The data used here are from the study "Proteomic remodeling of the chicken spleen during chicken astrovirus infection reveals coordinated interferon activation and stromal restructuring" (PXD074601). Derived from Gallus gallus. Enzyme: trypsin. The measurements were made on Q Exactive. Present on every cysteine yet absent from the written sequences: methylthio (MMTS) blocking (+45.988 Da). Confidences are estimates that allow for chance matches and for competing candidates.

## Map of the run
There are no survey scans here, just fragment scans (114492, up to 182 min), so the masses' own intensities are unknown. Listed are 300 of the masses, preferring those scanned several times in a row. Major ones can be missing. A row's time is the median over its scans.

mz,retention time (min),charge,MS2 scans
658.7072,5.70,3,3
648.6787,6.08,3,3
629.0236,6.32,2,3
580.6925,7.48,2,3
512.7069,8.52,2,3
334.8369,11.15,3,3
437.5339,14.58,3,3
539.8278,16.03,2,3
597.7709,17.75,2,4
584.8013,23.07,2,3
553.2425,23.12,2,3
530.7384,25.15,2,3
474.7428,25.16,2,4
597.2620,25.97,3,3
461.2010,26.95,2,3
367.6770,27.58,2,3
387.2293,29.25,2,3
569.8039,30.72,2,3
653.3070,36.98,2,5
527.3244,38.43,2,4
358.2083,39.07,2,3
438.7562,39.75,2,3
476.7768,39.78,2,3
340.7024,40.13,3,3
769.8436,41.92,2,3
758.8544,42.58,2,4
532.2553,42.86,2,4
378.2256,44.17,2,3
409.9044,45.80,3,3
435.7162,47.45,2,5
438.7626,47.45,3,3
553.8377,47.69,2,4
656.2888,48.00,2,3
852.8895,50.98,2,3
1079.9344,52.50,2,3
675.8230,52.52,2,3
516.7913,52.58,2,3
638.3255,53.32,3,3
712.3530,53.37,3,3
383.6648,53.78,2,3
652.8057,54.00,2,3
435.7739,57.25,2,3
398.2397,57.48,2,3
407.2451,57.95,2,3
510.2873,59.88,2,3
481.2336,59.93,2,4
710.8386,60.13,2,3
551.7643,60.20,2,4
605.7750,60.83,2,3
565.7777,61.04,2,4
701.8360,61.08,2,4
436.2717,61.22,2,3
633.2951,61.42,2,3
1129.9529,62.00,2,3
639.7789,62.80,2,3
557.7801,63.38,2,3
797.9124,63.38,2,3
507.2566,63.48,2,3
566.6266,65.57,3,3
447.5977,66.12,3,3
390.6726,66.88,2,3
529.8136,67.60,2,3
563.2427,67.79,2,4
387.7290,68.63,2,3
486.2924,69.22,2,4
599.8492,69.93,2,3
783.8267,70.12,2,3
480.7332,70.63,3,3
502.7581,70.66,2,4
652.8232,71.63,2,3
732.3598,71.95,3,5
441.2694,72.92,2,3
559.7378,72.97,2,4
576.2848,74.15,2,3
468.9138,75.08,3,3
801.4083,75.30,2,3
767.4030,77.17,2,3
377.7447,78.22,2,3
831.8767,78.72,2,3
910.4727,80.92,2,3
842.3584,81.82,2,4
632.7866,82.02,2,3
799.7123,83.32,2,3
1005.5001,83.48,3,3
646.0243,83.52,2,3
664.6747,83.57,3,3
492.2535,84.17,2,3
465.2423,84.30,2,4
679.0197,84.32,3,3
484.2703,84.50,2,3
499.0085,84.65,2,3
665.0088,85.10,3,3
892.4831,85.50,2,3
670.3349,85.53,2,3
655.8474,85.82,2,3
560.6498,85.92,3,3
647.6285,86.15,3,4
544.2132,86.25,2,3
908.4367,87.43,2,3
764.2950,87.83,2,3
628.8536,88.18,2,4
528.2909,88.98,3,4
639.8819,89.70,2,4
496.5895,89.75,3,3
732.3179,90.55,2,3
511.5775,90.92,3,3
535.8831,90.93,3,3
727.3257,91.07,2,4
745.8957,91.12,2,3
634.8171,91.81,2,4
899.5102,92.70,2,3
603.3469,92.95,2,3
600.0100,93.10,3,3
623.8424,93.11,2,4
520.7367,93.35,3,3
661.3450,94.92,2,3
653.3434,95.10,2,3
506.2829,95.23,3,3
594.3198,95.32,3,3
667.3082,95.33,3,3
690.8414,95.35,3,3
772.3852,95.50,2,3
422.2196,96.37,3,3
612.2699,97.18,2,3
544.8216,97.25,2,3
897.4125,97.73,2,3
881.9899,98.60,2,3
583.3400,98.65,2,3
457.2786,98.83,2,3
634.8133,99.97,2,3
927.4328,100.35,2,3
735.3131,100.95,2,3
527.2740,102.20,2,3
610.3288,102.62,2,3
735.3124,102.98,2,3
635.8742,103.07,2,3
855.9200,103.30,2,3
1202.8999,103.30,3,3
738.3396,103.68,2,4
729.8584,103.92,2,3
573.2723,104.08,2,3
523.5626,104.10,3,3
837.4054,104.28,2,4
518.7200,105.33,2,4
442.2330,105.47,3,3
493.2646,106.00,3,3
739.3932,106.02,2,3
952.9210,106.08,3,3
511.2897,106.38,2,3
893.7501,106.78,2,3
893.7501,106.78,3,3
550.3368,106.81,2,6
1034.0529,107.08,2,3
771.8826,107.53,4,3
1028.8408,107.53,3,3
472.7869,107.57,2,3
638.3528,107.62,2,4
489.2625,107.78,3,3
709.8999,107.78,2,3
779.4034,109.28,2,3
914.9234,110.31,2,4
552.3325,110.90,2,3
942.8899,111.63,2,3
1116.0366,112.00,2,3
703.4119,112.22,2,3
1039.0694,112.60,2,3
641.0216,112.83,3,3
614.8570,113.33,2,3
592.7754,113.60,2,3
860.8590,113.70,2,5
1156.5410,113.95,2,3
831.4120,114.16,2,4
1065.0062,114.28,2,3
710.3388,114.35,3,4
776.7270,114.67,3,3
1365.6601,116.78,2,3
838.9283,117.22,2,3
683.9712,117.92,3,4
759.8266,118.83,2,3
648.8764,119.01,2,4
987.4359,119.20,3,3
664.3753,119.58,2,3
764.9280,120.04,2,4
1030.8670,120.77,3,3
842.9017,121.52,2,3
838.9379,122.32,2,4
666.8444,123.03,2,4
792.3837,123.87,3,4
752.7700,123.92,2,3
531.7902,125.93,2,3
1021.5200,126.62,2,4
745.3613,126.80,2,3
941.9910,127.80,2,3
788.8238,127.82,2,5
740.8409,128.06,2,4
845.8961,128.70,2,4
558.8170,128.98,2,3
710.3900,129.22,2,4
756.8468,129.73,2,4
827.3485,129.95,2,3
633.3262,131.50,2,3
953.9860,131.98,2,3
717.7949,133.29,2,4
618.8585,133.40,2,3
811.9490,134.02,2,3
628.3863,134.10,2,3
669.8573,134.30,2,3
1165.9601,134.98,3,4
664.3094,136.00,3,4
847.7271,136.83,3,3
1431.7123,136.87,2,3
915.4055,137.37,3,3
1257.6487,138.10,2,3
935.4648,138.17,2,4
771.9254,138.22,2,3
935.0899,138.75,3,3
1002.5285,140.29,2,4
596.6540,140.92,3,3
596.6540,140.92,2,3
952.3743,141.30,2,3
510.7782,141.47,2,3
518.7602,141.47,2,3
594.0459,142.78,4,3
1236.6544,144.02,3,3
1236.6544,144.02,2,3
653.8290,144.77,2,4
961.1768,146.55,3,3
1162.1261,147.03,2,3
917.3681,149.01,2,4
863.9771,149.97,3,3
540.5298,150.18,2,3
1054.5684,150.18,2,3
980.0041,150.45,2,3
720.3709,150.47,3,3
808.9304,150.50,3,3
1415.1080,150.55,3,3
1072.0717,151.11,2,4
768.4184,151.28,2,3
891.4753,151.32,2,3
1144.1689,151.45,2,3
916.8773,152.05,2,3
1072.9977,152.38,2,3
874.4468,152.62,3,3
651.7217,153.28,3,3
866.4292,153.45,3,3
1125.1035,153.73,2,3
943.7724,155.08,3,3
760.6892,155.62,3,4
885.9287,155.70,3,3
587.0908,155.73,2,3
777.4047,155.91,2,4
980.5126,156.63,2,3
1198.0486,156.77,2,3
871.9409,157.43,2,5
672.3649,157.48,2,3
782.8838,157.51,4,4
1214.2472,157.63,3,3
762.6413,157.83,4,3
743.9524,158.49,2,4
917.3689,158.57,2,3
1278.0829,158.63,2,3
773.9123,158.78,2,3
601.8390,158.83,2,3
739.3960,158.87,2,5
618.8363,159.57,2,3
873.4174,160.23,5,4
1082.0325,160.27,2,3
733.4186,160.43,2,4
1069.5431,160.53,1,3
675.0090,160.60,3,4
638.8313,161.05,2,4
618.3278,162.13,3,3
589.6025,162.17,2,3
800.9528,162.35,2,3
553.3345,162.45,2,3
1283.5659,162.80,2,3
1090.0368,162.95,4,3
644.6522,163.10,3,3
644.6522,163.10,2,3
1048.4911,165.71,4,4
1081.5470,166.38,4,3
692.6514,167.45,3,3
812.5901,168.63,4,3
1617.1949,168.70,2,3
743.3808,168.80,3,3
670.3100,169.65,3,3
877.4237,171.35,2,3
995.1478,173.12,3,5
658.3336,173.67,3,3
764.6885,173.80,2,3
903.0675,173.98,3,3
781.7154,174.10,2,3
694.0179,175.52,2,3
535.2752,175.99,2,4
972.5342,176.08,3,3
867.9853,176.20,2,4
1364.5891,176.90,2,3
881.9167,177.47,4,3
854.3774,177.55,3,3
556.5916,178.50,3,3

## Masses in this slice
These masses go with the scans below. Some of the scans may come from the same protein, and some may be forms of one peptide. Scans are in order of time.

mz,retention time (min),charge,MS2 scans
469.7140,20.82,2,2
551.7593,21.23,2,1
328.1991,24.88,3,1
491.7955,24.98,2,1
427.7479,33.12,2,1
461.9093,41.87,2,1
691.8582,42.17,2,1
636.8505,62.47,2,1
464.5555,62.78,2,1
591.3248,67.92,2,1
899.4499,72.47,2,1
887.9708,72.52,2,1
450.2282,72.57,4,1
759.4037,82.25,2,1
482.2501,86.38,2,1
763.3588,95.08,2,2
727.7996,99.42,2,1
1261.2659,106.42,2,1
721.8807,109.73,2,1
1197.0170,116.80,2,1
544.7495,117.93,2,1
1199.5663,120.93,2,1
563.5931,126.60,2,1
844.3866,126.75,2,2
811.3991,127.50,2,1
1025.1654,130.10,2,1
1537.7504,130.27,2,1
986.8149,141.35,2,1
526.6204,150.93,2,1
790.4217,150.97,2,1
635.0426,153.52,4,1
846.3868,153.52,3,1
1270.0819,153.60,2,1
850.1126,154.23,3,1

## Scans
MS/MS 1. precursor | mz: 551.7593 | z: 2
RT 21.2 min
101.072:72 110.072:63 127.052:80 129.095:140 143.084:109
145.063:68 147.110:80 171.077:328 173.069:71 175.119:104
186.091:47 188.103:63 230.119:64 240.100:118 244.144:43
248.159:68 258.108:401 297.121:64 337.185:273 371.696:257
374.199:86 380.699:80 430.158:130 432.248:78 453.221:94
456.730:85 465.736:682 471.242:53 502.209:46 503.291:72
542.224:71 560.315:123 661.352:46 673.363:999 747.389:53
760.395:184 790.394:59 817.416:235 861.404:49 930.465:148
Candidates, best first:
1. GDP(+15.99)GSP(+15.99)GASGLR, probability 90%
Fragment assignments: 145.063 a2 | 171.077 int P(+15.99)G | 175.119 y1 | 258.108 a3 | 337.185 y7++ | 371.696 y8-H2O++ | 380.699 y8++ | 430.158 b5 | 456.730 y10-H2O++ | 465.736 y10++ | 503.291 y5 | 560.315 y6 | 673.363 y7 | 760.395 y8 | 817.416 y9 | 930.465 y10

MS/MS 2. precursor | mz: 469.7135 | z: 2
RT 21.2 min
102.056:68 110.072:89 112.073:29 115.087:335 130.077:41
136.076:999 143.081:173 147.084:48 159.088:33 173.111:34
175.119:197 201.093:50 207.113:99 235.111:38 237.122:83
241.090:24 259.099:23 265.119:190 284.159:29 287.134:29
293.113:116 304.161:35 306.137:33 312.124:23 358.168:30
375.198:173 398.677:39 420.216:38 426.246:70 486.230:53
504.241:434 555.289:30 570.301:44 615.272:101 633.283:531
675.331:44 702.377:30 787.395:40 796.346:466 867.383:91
Candidates, best first:
1. AAYEEAER, probability 99%
Fragment assignments: 102.056 immonium E | 115.087 a2 | 136.076 immonium Y | 143.081 b2 | 175.119 y1 | 265.119 int YE-CO | 287.134 y2-NH3 | 293.113 int YE | 304.161 y2 | 358.168 y3-NH3 | 375.198 y3 | 398.677 y6++ | 486.230 y4-H2O | 504.241 y4 | 615.272 y5-H2O | 633.283 y5 | 796.346 y6 | 867.383 y7

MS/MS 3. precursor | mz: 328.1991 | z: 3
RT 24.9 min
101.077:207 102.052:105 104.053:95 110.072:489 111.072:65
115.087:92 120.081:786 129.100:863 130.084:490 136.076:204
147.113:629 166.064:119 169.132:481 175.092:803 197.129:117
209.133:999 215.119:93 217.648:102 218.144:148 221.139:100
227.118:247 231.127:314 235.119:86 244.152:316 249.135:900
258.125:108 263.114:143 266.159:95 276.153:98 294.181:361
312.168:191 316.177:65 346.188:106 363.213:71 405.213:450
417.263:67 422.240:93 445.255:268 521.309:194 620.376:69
Candidates, best first:
1. KHPVVQFK, probability 99%
Fragment assignments: 110.072 immonium H | 120.081 immonium F | 130.084 y1-NH3 | 147.113 y1 | 169.132 int PV-CO | 197.129 int PV | 235.119 int HP | 249.135 b2-NH3 | 266.159 b2 | 294.181 y2 | 346.188 b3-NH3 | 363.213 b3 | 405.213 y3-NH3 | 422.240 y3 | 445.255 b4-NH3 | 521.309 y4 | 620.376 y5

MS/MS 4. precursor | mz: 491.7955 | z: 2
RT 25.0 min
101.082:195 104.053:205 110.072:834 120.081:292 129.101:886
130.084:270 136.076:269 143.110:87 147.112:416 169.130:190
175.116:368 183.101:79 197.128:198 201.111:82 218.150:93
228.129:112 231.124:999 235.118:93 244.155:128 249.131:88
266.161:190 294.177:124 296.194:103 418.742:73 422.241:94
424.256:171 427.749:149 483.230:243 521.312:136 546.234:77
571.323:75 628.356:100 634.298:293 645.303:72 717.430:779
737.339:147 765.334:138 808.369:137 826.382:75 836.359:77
Same neutral mass as scan 3, at another charge and at about the same time. Shared peaks include that scan's b2, y1, y2, y3 and y4.
Candidates, best first:
1. KHPVVQFK, probability 99%
Fragment assignments: 110.072 immonium H | 120.081 immonium F | 129.101 y1-H2O | 130.084 y1-NH3 | 147.112 y1 | 249.131 b2-NH3 | 266.161 b2 | 294.177 y2 | 296.194 int PVV | 418.742 b7++ | 422.241 y3 | 424.256 int PVVQ | 427.749 y7++ | 521.312 y4 | 571.323 int PVVQF | 717.430 y6

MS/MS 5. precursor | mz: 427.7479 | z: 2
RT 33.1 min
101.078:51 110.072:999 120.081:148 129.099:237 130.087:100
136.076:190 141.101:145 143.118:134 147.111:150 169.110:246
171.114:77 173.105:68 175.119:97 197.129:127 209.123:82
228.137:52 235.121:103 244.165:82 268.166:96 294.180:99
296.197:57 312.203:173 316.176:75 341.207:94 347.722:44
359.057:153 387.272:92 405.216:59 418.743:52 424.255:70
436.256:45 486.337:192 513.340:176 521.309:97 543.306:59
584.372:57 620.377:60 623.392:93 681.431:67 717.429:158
Compared with scan 3, the neutral mass is about 128.09 Da lighter. Recurring here: that scan's y1, y2, y4 and y5. Shifted by that mass: scan 3's b3 to 235.121 (b2 here).
Candidates, best first:
1. HPVVQFK, probability 99%
Fragment assignments: 110.072 immonium H | 120.081 immonium F | 130.087 y1-NH3 | 147.111 y1 | 197.129 int PV | 235.121 b2 | 294.180 y2 | 296.197 int PVV | 316.176 b3-H2O | 405.216 y3-NH3 | 418.743 p-H2O++ | 424.255 int PVVQ | 521.309 y4 | 543.306 b5-H2O | 620.377 y5 | 717.429 y6
Likely co-fragmented peptide: VAPAPAVVK [z=2] - 171.114 b2 | 268.166 b3 | 436.256 b5 | 513.340 y5 | 681.431 y7

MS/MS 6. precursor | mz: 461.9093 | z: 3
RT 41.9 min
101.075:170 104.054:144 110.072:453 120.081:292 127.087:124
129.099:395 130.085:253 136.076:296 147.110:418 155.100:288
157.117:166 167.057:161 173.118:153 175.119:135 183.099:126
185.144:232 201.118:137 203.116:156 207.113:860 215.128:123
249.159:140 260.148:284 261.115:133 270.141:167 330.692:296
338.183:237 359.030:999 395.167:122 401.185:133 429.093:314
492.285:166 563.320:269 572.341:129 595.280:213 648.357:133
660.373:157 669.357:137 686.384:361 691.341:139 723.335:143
Candidates, best first:
1. TVHAGEAGPATMIK at M+1, probability 90%
Fragment assignments: 104.054 immonium M | 110.072 immonium H | 130.085 y1-NH3 | 147.110 y1 | 330.692 y6++ | 338.183 b3 | 395.167 int HAGE | 401.185 int PATM | 492.285 y4 | 563.320 y5 | 595.280 b6 | 660.373 y6 | 723.335 b8

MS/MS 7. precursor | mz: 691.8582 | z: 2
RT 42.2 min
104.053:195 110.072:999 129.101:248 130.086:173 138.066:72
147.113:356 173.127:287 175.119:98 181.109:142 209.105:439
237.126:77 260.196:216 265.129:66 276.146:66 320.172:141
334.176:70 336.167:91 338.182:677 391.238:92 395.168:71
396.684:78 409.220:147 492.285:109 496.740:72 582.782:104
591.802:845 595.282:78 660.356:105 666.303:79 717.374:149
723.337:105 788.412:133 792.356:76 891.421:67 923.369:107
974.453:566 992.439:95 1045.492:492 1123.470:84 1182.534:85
Candidates, best first:
1. TVHAGEAGPATMIK, probability 99%
Fragment assignments: 104.053 immonium M | 110.072 immonium H | 129.101 y1-H2O | 130.086 y1-NH3 | 147.113 y1 | 173.127 a2 | 181.109 int HA-CO | 209.105 int HA | 260.196 y2 | 320.172 b3-H2O | 338.182 b3 | 391.238 y3 | 395.168 int HAGE | 409.220 b4 | 492.285 y4 | 496.740 b11++ | 591.802 y12++ | 595.282 b6 | 723.337 b8 | 891.421 b10 | 974.453 b11-H2O

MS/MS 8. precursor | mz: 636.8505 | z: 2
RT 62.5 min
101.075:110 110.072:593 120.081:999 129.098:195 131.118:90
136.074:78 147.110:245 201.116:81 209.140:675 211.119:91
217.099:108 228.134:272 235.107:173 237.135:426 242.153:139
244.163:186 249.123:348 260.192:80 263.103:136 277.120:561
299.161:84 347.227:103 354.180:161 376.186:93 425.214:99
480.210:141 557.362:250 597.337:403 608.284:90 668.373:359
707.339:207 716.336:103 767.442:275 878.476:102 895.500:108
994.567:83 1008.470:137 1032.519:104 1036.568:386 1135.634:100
Candidates, best first:
1. HVSYQTPLSLK, probability 99%
Fragment assignments: 110.072 immonium H | 136.074 immonium Y | 147.110 y1 | 209.140 a2 | 237.135 b2 | 260.192 y2 | 347.227 y3 | 480.210 int SYQT | 557.362 y5 | 716.336 b6 | 1036.568 y9 | 1135.634 y10

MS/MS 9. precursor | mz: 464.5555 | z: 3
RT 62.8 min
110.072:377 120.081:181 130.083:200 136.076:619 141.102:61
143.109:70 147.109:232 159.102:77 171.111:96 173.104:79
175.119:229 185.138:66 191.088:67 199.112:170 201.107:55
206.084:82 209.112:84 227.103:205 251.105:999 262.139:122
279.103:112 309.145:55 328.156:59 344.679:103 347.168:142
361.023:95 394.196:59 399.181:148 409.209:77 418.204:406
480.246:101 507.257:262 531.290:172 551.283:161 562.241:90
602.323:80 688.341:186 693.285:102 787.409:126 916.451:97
Candidates, best first:
1. FNHYMPAIAGDR, probability 99%
Fragment assignments: 110.072 immonium H | 120.081 immonium F | 136.076 immonium Y | 175.119 y1 | 191.088 b3-H2O++ | 347.168 y3 | 399.181 b3 | 418.204 y4 | 531.290 y5 | 562.241 b4 | 602.323 y6 | 693.285 b5
Likely co-fragmented peptide: DYTPEVHAAFDK [z=3] - 262.139 y2 | 409.209 y3 | 480.246 y4 | 551.283 y5 | 688.341 y6 | 787.409 y7 | 916.451 y8

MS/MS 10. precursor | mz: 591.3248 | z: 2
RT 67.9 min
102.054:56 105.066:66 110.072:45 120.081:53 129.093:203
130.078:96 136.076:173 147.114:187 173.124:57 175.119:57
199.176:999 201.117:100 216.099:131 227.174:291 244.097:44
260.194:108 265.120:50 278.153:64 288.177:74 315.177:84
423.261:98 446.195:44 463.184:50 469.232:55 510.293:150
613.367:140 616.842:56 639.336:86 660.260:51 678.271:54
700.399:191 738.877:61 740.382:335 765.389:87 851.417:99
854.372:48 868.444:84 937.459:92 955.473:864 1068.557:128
Candidates, best first:
1. LLSQTESYLK, probability 99%
Fragment assignments: 102.054 immonium E | 136.076 immonium Y | 147.114 y1 | 216.099 int SQ | 227.174 b2 | 260.194 y2 | 423.261 y3 | 469.232 y8-H2O++ | 510.293 y4 | 639.336 y5 | 740.382 y6 | 851.417 y7-NH3 | 868.444 y7 | 937.459 y8-H2O | 955.473 y8 | 1068.557 y9

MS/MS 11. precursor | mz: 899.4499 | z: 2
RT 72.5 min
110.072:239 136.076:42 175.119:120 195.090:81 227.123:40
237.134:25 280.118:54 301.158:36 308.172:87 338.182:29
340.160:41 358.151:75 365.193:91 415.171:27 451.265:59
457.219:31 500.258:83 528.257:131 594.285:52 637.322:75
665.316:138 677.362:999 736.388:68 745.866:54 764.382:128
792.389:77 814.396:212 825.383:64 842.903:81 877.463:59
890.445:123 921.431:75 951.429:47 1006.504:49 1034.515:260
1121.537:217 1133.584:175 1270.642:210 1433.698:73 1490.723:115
Candidates, best first:
1. IGHGYHVLEDPELYR, probability 99%
Fragment assignments: 110.072 immonium H | 136.076 immonium Y | 175.119 y1 | 195.090 int GH | 237.134 int HV | 308.172 b3 | 338.182 y2 | 358.151 int HGY | 365.193 b4 | 415.171 int GHGY | 451.265 y3 | 457.219 int GYHV | 500.258 a5 | 528.257 b5 | 637.322 a6 | 665.316 b6 | 677.362 y5 | 736.388 a7 | 745.866 y12++ | 764.382 b7 | 792.389 y6 | 814.396 y13++ | 842.903 y14++ | 877.463 b8 | 890.445 p-H2O++ | 921.431 y7 | 1006.504 b9 | 1034.515 y8 | 1121.537 b10 | 1133.584 y9 | 1270.642 y10 | 1433.698 y11 | 1490.723 y12

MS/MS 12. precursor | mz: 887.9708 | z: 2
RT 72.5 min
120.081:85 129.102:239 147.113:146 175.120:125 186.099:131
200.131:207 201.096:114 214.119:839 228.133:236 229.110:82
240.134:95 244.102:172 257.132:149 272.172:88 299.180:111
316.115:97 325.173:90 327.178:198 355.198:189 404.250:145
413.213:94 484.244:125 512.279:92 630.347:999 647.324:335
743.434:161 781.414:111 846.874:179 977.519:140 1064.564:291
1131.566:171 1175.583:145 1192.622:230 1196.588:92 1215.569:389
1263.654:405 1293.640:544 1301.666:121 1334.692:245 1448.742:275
Candidates, best first:
1. VNINAAQSSFLPEKEK, probability 99%
Fragment assignments: 120.081 immonium F | 129.102 y1-H2O | 147.113 y1 | 214.119 b2 | 228.133 int NI | 355.198 int PEK | 404.250 y3 | 413.213 int NINA | 484.244 int PEKE | 512.279 b5 | 630.347 y5 | 743.434 y6 | 781.414 y14++ | 977.519 y8 | 1064.564 y9 | 1175.583 y10-NH3 | 1192.622 y10 | 1263.654 y11 | 1334.692 y12 | 1448.742 y13

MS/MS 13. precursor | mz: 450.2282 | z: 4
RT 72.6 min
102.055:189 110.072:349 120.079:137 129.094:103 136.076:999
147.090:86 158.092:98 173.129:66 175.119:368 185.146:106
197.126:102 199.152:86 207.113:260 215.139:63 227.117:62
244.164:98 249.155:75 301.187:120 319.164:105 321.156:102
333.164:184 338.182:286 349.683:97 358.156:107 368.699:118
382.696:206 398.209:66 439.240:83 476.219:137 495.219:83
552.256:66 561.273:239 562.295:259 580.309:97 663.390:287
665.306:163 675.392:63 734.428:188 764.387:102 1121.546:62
Same neutral mass as scan 11, at another charge and at about the same time. Shared peaks include scan 11's b6, b7, b10, y1 and y2.
Candidates, best first:
1. IGHGYHVLEDPELYR, probability 99%
Fragment assignments: 102.055 immonium E | 110.072 immonium H | 136.076 immonium Y | 158.092 y1-NH3 | 175.119 y1 | 321.156 y2-NH3 | 333.164 b6++ | 338.182 y2 | 382.696 b7++ | 439.240 b8++ | 561.273 b10++ | 562.295 y4-H2O | 580.309 y4 | 665.306 b6 | 764.387 b7 | 1121.546 b10

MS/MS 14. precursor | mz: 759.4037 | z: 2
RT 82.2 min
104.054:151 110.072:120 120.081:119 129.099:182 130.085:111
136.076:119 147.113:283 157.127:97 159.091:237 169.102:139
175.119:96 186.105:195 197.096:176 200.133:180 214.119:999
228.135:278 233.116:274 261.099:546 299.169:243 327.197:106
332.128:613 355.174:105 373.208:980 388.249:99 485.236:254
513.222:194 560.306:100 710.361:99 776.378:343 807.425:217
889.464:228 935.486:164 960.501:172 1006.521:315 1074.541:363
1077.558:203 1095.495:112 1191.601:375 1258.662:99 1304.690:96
Against scan 12, this peptide measures about 257.13 Da lighter. Shared peaks include scan 12's b2 and y1. Shifted by that mass: that scan's y5 to 373.208 (y3 here), y9 to 807.425 (y7 here), y10 to 935.486 (y8 here), y11 to 1006.521 (y9 here), y12 to 1077.558 (y10 here).
Candidates, best first:
1. VNINAAQSSFLPEK, probability 99%
Fragment assignments: 120.081 immonium F | 130.085 y1-NH3 | 147.113 y1 | 214.119 b2 | 228.135 int NI | 299.169 int INA | 373.208 y3 | 807.425 y7 | 935.486 y8 | 1006.521 y9 | 1077.558 y10 | 1191.601 y11 | 1304.690 y12

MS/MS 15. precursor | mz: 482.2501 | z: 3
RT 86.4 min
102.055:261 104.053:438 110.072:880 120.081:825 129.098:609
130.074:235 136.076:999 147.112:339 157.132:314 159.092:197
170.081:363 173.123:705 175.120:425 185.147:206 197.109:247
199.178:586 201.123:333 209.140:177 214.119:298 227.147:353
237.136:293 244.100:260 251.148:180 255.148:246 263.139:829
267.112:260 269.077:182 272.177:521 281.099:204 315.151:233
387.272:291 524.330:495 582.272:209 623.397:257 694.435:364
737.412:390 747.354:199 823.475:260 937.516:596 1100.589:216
Candidates, best first:
1. VNMYNEAVHLVR, probability 99%
Fragment assignments: 102.055 immonium E | 104.053 immonium M | 110.072 immonium H | 136.076 immonium Y | 175.120 y1 | 214.119 b2 | 387.272 y3 | 524.330 y4 | 623.397 y5 | 694.435 y6 | 823.475 y7 | 937.516 y8 | 1100.589 y9

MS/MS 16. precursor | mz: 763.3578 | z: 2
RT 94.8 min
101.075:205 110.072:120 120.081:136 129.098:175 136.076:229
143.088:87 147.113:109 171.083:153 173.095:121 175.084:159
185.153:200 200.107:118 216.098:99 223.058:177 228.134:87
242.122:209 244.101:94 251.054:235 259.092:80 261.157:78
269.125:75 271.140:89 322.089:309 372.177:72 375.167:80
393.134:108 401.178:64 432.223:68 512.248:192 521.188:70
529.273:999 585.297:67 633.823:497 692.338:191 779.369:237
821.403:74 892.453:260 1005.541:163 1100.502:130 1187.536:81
Candidates, best first:
1. TCAAQLLSYPGNNK, probability 99%
Fragment assignments: 136.076 immonium Y | 147.113 y1 | 223.058 a2 | 251.054 b2 | 261.157 y2 | 269.125 int PGN | 271.140 int AAQ | 322.089 b3 | 393.134 b4 | 432.223 y4 | 512.248 y5-NH3 | 521.188 b5 | 529.273 y5 | 692.338 y6 | 779.369 y7 | 892.453 y8 | 1005.541 y9

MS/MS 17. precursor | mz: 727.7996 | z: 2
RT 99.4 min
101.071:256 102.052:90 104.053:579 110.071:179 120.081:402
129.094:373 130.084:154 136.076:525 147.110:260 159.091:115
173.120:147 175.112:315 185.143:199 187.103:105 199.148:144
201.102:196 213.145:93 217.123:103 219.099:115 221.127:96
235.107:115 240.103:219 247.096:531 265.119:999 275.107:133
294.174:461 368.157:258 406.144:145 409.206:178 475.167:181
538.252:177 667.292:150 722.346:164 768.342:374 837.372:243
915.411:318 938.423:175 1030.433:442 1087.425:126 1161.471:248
Candidates, best first:
1. EYMDFTEEDFK at M+1, probability 99%
Fragment assignments: 104.053 immonium M | 120.081 immonium F | 130.084 y1-NH3 | 136.076 immonium Y | 147.110 y1 | 265.119 a2 | 275.107 b2-H2O | 406.144 b3-H2O | 409.206 y3 | 475.167 int TEED | 538.252 y4 | 667.292 y5 | 768.342 y6 | 915.411 y7 | 1030.433 y8 | 1161.471 y9

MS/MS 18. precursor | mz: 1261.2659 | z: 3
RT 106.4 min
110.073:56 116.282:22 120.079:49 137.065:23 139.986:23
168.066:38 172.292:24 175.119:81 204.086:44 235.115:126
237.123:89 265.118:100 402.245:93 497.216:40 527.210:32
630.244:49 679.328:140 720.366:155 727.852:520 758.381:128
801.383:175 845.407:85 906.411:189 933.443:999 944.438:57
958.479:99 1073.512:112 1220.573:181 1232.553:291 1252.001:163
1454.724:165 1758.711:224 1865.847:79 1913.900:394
Candidates, best first: not identified

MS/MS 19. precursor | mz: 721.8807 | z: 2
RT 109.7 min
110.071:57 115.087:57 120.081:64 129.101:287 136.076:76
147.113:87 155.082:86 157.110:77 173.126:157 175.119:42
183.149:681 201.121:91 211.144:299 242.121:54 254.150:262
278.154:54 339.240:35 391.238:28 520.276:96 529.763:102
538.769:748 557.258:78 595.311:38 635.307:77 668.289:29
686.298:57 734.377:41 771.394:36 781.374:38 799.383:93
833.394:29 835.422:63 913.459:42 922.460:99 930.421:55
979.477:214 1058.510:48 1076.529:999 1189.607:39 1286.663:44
Candidates, best first:
1. GVPLPGSTVDELMK, probability 99%
Fragment assignments: 129.101 a2 | 147.113 y1 | 155.082 int PG | 183.149 int PL-CO | 211.144 int PL | 254.150 b3 | 278.154 y2 | 391.238 y3 | 520.276 y4 | 529.763 y10-H2O++ | 538.769 y10++ | 557.258 int PGSTVD | 595.311 y11++ | 635.307 y5 | 734.377 y6 | 835.422 y7 | 922.460 y8 | 979.477 y9 | 1058.510 y10-H2O | 1076.529 y10 | 1189.607 y11 | 1286.663 y12

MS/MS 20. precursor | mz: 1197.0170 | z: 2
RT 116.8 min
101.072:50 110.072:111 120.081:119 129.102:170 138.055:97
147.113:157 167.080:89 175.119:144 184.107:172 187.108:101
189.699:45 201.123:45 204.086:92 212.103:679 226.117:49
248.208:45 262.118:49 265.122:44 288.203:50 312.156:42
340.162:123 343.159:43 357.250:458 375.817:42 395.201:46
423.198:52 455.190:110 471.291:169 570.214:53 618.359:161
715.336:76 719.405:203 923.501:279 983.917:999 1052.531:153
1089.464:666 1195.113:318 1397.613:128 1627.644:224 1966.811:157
Candidates, best first:
1. DVPNPNQDDDDDEGFTFNPLK at M+1, probability 99%
Fragment assignments: 101.072 immonium Q | 120.081 immonium F | 129.102 y1-H2O | 147.113 y1 | 184.107 int PN-CO | 187.108 a2 | 212.103 int PN | 262.118 int FN | 312.156 b3 | 340.162 int PNQ | 357.250 y3 | 423.198 int PNPN | 455.190 int PNQD | 471.291 y4 | 570.214 int PNQDD | 618.359 y5 | 719.405 y6 | 923.501 y8 | 983.917 y17++ | 1052.531 y9 | 1089.464 y19++ | 1397.613 y12 | 1627.644 y14 | 1966.811 y17

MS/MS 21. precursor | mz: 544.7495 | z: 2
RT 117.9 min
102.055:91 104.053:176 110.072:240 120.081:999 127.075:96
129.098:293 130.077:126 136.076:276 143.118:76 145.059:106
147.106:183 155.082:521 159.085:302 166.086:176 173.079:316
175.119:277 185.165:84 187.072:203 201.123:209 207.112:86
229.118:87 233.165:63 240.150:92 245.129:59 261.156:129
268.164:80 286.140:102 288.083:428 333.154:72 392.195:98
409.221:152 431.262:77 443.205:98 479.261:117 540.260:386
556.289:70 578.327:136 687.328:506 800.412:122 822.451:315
Candidates, best first:
1. DGDLFMSFR at M+1, probability 99%
Fragment assignments: 104.053 immonium M | 120.081 immonium F | 145.059 a2 | 175.119 y1 | 201.123 int DL-CO | 229.118 int DL | 286.140 int GDL | 288.083 b3 | 392.195 y3-NH3 | 409.221 y3 | 540.260 y4 | 687.328 y5 | 800.412 y6

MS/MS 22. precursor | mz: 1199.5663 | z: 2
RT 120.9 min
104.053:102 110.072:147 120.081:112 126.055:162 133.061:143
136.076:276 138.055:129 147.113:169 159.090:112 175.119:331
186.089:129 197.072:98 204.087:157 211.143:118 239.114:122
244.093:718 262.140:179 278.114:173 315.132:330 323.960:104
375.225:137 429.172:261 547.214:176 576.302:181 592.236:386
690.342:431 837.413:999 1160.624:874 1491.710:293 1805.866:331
Candidates, best first:
1. DQANYSINTDDPLIFNSNIDK at M+1, probability 99%
Fragment assignments: 120.081 immonium F | 136.076 immonium Y | 147.113 y1 | 186.089 int AN | 211.143 int PL | 244.093 b2 | 262.140 y2 | 278.114 int NY | 315.132 b3 | 375.225 y3 | 429.172 b4 | 576.302 y5 | 592.236 b5 | 690.342 y6 | 837.413 y7 | 1160.624 y10 | 1491.710 y13 | 1805.866 y16

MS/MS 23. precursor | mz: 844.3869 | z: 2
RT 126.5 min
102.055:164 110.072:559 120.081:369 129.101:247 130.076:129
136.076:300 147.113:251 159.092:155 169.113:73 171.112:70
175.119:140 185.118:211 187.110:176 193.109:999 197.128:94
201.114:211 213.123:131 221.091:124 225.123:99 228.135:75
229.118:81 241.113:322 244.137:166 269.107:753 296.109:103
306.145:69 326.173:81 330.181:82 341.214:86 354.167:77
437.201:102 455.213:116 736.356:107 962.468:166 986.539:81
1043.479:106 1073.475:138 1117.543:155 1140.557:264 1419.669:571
Candidates, best first:
1. HMPSWSPEVVELCK, probability 90%
Fragment assignments: 102.055 immonium E | 110.072 immonium H | 129.101 y1-H2O | 147.113 y1 | 159.092 immonium W | 241.113 a2 | 269.107 b2 | 296.109 y2 | 326.173 int PEV | 962.468 y8 | 1419.669 y12

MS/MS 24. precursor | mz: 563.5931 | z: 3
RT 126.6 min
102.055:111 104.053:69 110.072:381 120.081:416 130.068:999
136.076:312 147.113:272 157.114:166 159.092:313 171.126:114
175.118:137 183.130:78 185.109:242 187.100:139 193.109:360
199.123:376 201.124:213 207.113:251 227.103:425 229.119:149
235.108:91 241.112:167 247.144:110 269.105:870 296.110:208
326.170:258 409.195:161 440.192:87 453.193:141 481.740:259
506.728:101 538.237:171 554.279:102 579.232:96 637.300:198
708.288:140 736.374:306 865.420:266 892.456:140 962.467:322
Candidates, best first:
1. HMPSWSPEVVELCK at M+1, probability 99%
Fragment assignments: 102.055 immonium E | 104.053 immonium M | 110.072 immonium H | 147.113 y1 | 159.092 immonium W | 201.124 int EV-CO | 227.103 b4++ | 229.119 int EV | 241.112 a2 | 269.105 b2 | 296.110 y2 | 326.170 int PEV | 409.195 y3 | 453.193 b4 | 481.740 y8++ | 538.237 y4 | 554.279 int PEVVE | 637.300 y5 | 708.288 b6-H2O | 736.374 y6 | 865.420 y7 | 962.467 y8

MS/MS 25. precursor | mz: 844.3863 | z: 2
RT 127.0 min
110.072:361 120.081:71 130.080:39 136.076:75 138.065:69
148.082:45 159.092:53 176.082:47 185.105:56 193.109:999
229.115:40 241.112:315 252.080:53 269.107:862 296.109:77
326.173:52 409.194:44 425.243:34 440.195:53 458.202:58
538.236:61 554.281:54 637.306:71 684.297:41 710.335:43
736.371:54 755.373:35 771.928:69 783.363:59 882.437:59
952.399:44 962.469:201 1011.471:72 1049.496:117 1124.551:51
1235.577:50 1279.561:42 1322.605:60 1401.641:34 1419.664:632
Same precursor as scan 23. Recurring here: that scan's b2, y2, y8 and y12.
Candidates, best first:
1. HMPSWSPEVVELCK, probability 99%
Fragment assignments: 110.072 immonium H | 159.092 immonium W | 241.112 a2 | 269.107 b2 | 296.109 y2 | 326.173 int PEV | 409.194 y3 | 458.202 int PSWS | 538.236 y4 | 554.281 int PEVVE | 637.306 y5 | 684.297 int PSWSPE | 710.335 y12++ | 736.371 y6 | 952.399 b8 | 962.469 y8 | 1049.496 y9 | 1235.577 y10 | 1322.605 y11 | 1401.641 y12-H2O | 1419.664 y12

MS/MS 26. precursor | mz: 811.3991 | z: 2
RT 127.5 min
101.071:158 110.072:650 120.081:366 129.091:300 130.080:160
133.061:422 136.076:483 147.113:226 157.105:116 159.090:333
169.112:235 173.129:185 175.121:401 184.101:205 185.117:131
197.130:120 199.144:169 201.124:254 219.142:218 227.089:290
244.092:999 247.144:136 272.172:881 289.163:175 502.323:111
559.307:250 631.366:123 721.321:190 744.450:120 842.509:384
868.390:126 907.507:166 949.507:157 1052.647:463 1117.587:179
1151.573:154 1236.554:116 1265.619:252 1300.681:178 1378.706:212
Candidates, best first:
1. DQLNDEYLELLEK, probability 99%
Fragment assignments: 101.071 immonium Q | 136.076 immonium Y | 147.113 y1 | 244.092 b2 | 502.323 y4 | 631.366 y5 | 744.450 y6 | 907.507 y7 | 1151.573 y9 | 1265.619 y10 | 1378.706 y11

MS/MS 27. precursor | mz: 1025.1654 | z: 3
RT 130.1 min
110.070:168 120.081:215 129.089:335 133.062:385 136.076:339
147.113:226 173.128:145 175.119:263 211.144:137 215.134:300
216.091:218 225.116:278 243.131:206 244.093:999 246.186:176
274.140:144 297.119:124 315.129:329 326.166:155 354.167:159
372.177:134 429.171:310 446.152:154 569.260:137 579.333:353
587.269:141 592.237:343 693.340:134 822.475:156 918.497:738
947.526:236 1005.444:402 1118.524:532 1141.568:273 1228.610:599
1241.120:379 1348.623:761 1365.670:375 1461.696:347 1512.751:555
Candidates, best first:
1. DQANYSINTDDPLIFNSNIDKDYGIVK at M+1, probability 90%
Fragment assignments: 120.081 immonium F | 136.076 immonium Y | 147.113 y1 | 211.144 int PL | 244.093 b2 | 246.186 y2 | 297.119 b3-H2O | 315.129 b3 | 429.171 b4 | 446.152 int NTDD | 592.237 b5 | 822.475 y7 | 918.497 y16++ | 1241.120 y22++ | 1348.623 b24-H2O++ | 1512.751 y13

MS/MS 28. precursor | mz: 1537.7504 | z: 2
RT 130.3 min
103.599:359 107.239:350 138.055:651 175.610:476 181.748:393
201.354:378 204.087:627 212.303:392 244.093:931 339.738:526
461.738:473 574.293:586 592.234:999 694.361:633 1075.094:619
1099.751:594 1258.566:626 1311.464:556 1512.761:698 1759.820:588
Candidates, best first:
1. DQANYSINTDDPLIFNSNIDKDYGIVK at M+2, probability 60%
2. another sequence or form, probability 40%
Fragment assignments: 244.093 b2 | 592.234 b5 | 1512.761 y13

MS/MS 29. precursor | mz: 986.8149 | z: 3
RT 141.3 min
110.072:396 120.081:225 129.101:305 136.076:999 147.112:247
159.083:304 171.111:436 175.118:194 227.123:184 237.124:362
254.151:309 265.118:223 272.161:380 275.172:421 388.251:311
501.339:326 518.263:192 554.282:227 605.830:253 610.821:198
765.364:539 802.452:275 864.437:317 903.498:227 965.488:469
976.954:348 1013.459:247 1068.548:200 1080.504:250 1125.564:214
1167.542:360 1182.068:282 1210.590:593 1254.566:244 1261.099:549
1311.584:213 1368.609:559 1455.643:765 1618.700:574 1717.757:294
Candidates, best first:
1. IGTYTGPLQHGIVYSGGSSDTVCDLLGAK at M+3, probability 99%
Fragment assignments: 110.072 immonium H | 129.101 y1-H2O | 136.076 immonium Y | 147.112 y1 | 171.111 b2 | 237.124 int TY-CO | 254.151 b3-H2O | 265.118 int TY | 272.161 b3 | 275.172 y3 | 388.251 y4 | 501.339 y5 | 518.263 b5-H2O | 554.282 b11-H2O++ | 610.821 b12-H2O++ | 765.364 y7 | 864.437 y8 | 965.488 y9 | 1068.548 b10 | 1080.504 y10 | 1125.564 b11 | 1167.542 y11 | 1182.068 y23++ | 1210.590 y24++ | 1254.566 y12 | 1261.099 y25++ | 1311.584 y13 | 1368.609 y14 | 1455.643 y15 | 1618.700 y16 | 1717.757 y17

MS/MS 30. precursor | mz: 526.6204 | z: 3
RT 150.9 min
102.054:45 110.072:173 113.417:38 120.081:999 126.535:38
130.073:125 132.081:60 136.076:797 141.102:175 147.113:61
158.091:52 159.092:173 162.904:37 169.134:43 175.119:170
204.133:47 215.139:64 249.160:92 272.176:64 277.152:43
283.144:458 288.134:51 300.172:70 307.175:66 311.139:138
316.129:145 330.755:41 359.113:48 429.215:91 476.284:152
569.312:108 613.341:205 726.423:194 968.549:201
Candidates, best first:
1. FYIWEILHSTIR, probability 99%
Fragment assignments: 102.054 immonium E | 110.072 immonium H | 120.081 immonium F | 136.076 immonium Y | 158.091 y1-NH3 | 159.092 immonium W | 175.119 y1 | 215.139 int TI | 249.160 int YI-CO | 272.176 int IW-CO | 277.152 int YI | 283.144 a2 | 288.134 int WE-CO | 300.172 int IW | 307.175 y5++ | 311.139 b2 | 316.129 int WE | 429.215 int IWE | 476.284 y4 | 569.312 y9-NH3++ | 613.341 y5 | 726.423 y6 | 968.549 y8

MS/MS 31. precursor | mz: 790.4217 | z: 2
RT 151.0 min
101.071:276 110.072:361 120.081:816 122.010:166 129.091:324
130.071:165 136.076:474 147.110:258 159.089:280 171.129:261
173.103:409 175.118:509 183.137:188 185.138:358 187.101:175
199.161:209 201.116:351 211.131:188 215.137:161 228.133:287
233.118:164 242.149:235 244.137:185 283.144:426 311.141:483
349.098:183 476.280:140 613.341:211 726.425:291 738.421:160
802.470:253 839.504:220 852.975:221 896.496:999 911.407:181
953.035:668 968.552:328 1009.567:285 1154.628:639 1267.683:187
Candidates, best first:
1. FYIWEILHSTIR at M+2, probability 90%
Fragment assignments: 110.072 immonium H | 120.081 immonium F | 136.076 immonium Y | 159.089 immonium W | 175.118 y1 | 215.137 int TI | 283.144 a2 | 311.141 b2 | 476.280 y4 | 613.341 y5 | 726.425 y6 | 839.504 y7 | 968.552 y8 | 1154.628 y9

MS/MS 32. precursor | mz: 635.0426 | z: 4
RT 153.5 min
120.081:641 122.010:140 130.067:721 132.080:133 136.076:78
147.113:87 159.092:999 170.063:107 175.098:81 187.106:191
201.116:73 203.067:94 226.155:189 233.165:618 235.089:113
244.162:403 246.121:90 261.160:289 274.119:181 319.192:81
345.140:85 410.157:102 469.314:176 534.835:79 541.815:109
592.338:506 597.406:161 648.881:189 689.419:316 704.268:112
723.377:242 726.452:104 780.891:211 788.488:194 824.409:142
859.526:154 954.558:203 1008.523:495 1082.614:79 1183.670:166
Candidates, best first:
1. WSWEDWSDCLTQDLEKPKPK, probability 99%
Fragment assignments: 147.113 y1 | 159.092 immonium W | 203.067 int SD | 226.155 y2-H2O | 246.121 a2 | 274.119 b2 | 345.140 int TQD | 469.314 y4 | 541.815 y9++ | 592.338 y10++ | 597.406 y5 | 648.881 y11++ | 704.268 b5 | 723.377 y12++ | 726.452 y6 | 780.891 y13++ | 824.409 y14++ | 954.558 y8 | 1082.614 y9 | 1183.670 y10
Likely co-fragmented peptide: FLCAVGTVLTAK [z=2] - 261.160 b2 | 410.157 b3 | 689.419 y7 | 788.488 y8 | 859.526 y9 | 1008.523 y10

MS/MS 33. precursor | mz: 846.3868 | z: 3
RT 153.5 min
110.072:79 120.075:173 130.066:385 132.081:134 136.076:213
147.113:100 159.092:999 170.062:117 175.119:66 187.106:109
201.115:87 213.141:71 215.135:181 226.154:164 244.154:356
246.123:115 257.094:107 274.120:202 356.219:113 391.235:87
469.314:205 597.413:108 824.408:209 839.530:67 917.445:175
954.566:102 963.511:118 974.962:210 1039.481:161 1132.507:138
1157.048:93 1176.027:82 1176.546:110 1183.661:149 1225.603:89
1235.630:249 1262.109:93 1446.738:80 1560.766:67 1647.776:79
The same neutral mass as scan 32, at another charge and at about the same time. Recurring here: scan 32's b2, y1, y4, y5, y8, y10 and y14++.
Candidates, best first:
1. WSWEDWSDCLTQDLEKPKPK, probability 99%
Fragment assignments: 147.113 y1 | 159.092 immonium W | 226.154 y2-H2O | 246.123 a2 | 274.120 b2 | 469.314 y4 | 597.413 y5 | 824.408 y14++ | 839.530 y7 | 917.445 y15++ | 954.566 y8 | 974.962 y16++ | 1039.481 y17++ | 1132.507 y18++ | 1176.027 y19++ | 1183.661 y10 | 1560.766 y13 | 1647.776 y14

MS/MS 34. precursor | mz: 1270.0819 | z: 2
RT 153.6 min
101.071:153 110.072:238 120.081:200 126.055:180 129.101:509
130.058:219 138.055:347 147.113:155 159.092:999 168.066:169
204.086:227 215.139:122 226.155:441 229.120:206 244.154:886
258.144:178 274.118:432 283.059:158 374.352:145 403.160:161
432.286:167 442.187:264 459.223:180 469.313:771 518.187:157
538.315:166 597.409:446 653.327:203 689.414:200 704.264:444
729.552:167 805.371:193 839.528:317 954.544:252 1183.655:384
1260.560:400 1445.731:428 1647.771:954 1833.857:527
Candidates, best first:
1. WSWEDWSDCLTQDLEKPKPK at M+2, probability 90%
Fragment assignments: 101.071 immonium Q | 129.101 y1-H2O | 147.113 y1 | 159.092 immonium W | 215.139 int LT | 226.155 y2-H2O | 258.144 int EK | 274.118 b2 | 403.160 int SWE | 442.187 b3-H2O | 469.313 y4 | 518.187 int SWED | 597.409 y5 | 704.264 b5 | 839.528 y7 | 954.544 y8 | 1183.655 y10 | 1260.560 p-NH3++ | 1445.731 y12 | 1647.771 y14 | 1833.857 y15

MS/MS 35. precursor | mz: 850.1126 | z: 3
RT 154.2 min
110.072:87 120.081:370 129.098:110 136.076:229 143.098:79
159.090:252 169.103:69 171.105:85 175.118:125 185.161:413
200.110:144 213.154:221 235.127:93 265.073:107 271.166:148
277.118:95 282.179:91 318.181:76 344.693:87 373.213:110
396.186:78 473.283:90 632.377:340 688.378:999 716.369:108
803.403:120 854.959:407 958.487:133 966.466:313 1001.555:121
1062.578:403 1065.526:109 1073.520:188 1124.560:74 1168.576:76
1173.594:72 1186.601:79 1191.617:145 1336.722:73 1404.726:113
Candidates, best first:
1. LVSIGYPHELLNFVYDPAFPTR, probability 90%
Fragment assignments: 110.072 immonium H | 120.081 immonium F | 136.076 immonium Y | 175.118 y1 | 282.179 b3-H2O | 344.693 y6++ | 373.213 y3 | 688.378 y6 | 803.403 y7 | 958.487 y16++ | 966.466 y8 | 1065.526 y9 | 1168.576 y20++ | 1336.722 b12

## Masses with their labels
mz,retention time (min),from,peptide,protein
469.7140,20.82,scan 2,AAYEEAER,ADA
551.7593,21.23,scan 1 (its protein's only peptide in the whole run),GDP(+15.99)GSP(+15.99)GASGLR,COL4A2 (rests on one peptide)
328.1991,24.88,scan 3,KHPVVQFK,ADA
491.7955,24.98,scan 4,KHPVVQFK,ADA
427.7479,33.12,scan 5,HPVVQFK,ADA
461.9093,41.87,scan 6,TVHAGEAGPATMIK at M+1,ADA
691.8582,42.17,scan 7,TVHAGEAGPATMIK,ADA
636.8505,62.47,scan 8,HVSYQTPLSLK,ADA
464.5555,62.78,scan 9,FNHYMPAIAGDR,ADA
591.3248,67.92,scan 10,LLSQTESYLK,NCBP1
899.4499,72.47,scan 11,IGHGYHVLEDPELYR,ADA
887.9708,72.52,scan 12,VNINAAQSSFLPEKEK,ADA
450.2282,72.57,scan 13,IGHGYHVLEDPELYR,ADA
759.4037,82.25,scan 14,VNINAAQSSFLPEK,ADA
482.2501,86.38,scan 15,VNMYNEAVHLVR,NCBP1
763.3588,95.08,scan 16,TCAAQLLSYPGNNK,NCBP1
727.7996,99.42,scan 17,EYMDFTEEDFK at M+1,ADA
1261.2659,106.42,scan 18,unassigned,-
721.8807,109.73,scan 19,GVPLPGSTVDELMK,ADA
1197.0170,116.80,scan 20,DVPNPNQDDDDDEGFTFNPLK at M+1,NCBP1
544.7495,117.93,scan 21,DGDLFMSFR at M+1,NT5C2
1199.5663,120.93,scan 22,DQANYSINTDDPLIFNSNIDK at M+1,ADA
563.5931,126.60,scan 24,HMPSWSPEVVELCK at M+1,ADA
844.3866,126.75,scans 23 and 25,HMPSWSPEVVELCK,ADA
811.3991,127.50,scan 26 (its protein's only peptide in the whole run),DQLNDEYLELLEK,CCDC93 (rests on one peptide)
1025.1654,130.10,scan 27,DQANYSINTDDPLIFNSNIDKDYGIVK at M+1,ADA
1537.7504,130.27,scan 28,DQANYSINTDDPLIFNSNIDKDYGIVK at M+2 (uncertain),"ADA, if the peptide is right"
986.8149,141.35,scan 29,IGTYTGPLQHGIVYSGGSSDTVCDLLGAK at M+3,NT5C2
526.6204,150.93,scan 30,FYIWEILHSTIR,NCBP1
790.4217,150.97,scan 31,FYIWEILHSTIR at M+2,NCBP1
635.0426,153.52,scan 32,WSWEDWSDCLTQDLEKPKPK,NCBP1
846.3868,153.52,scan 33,WSWEDWSDCLTQDLEKPKPK,NCBP1
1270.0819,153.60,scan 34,WSWEDWSDCLTQDLEKPKPK at M+2,NCBP1
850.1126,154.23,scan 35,LVSIGYPHELLNFVYDPAFPTR,NT5C2

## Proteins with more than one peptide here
- Scans 2, 3, 4, 5, 6, 7, 8, 9, 11, 12, 13, 14, 17, 19, 22, 23, 24, 25 and 27: 14 peptides of Adenosine deaminase (ADA, Q5ZKP6). These scans cover residues 36-60, 66-77, 158-171, 197-204, 210-223, 234-248, 276-283, 285-322 and 324-339 of its 357 residues. Scan 28 may belong here too.
- Scans 10, 15, 16, 20, 30, 31, 32, 33 and 34: 6 peptides of Nuclear cap-binding protein subunit 1 (NCBP1, Q5ZJZ6). These scans cover residues 120-131, 197-206, 333-346, 430-449, 525-545 and 637-648 of its 793 residues.
- Scans 21, 29 and 35: 3 peptides of Cytosolic purine 5'-nucleotidase (NT5C2, Q5ZIZ4). These scans cover residues 77-98, 187-195 and 314-342 of its 569 residues.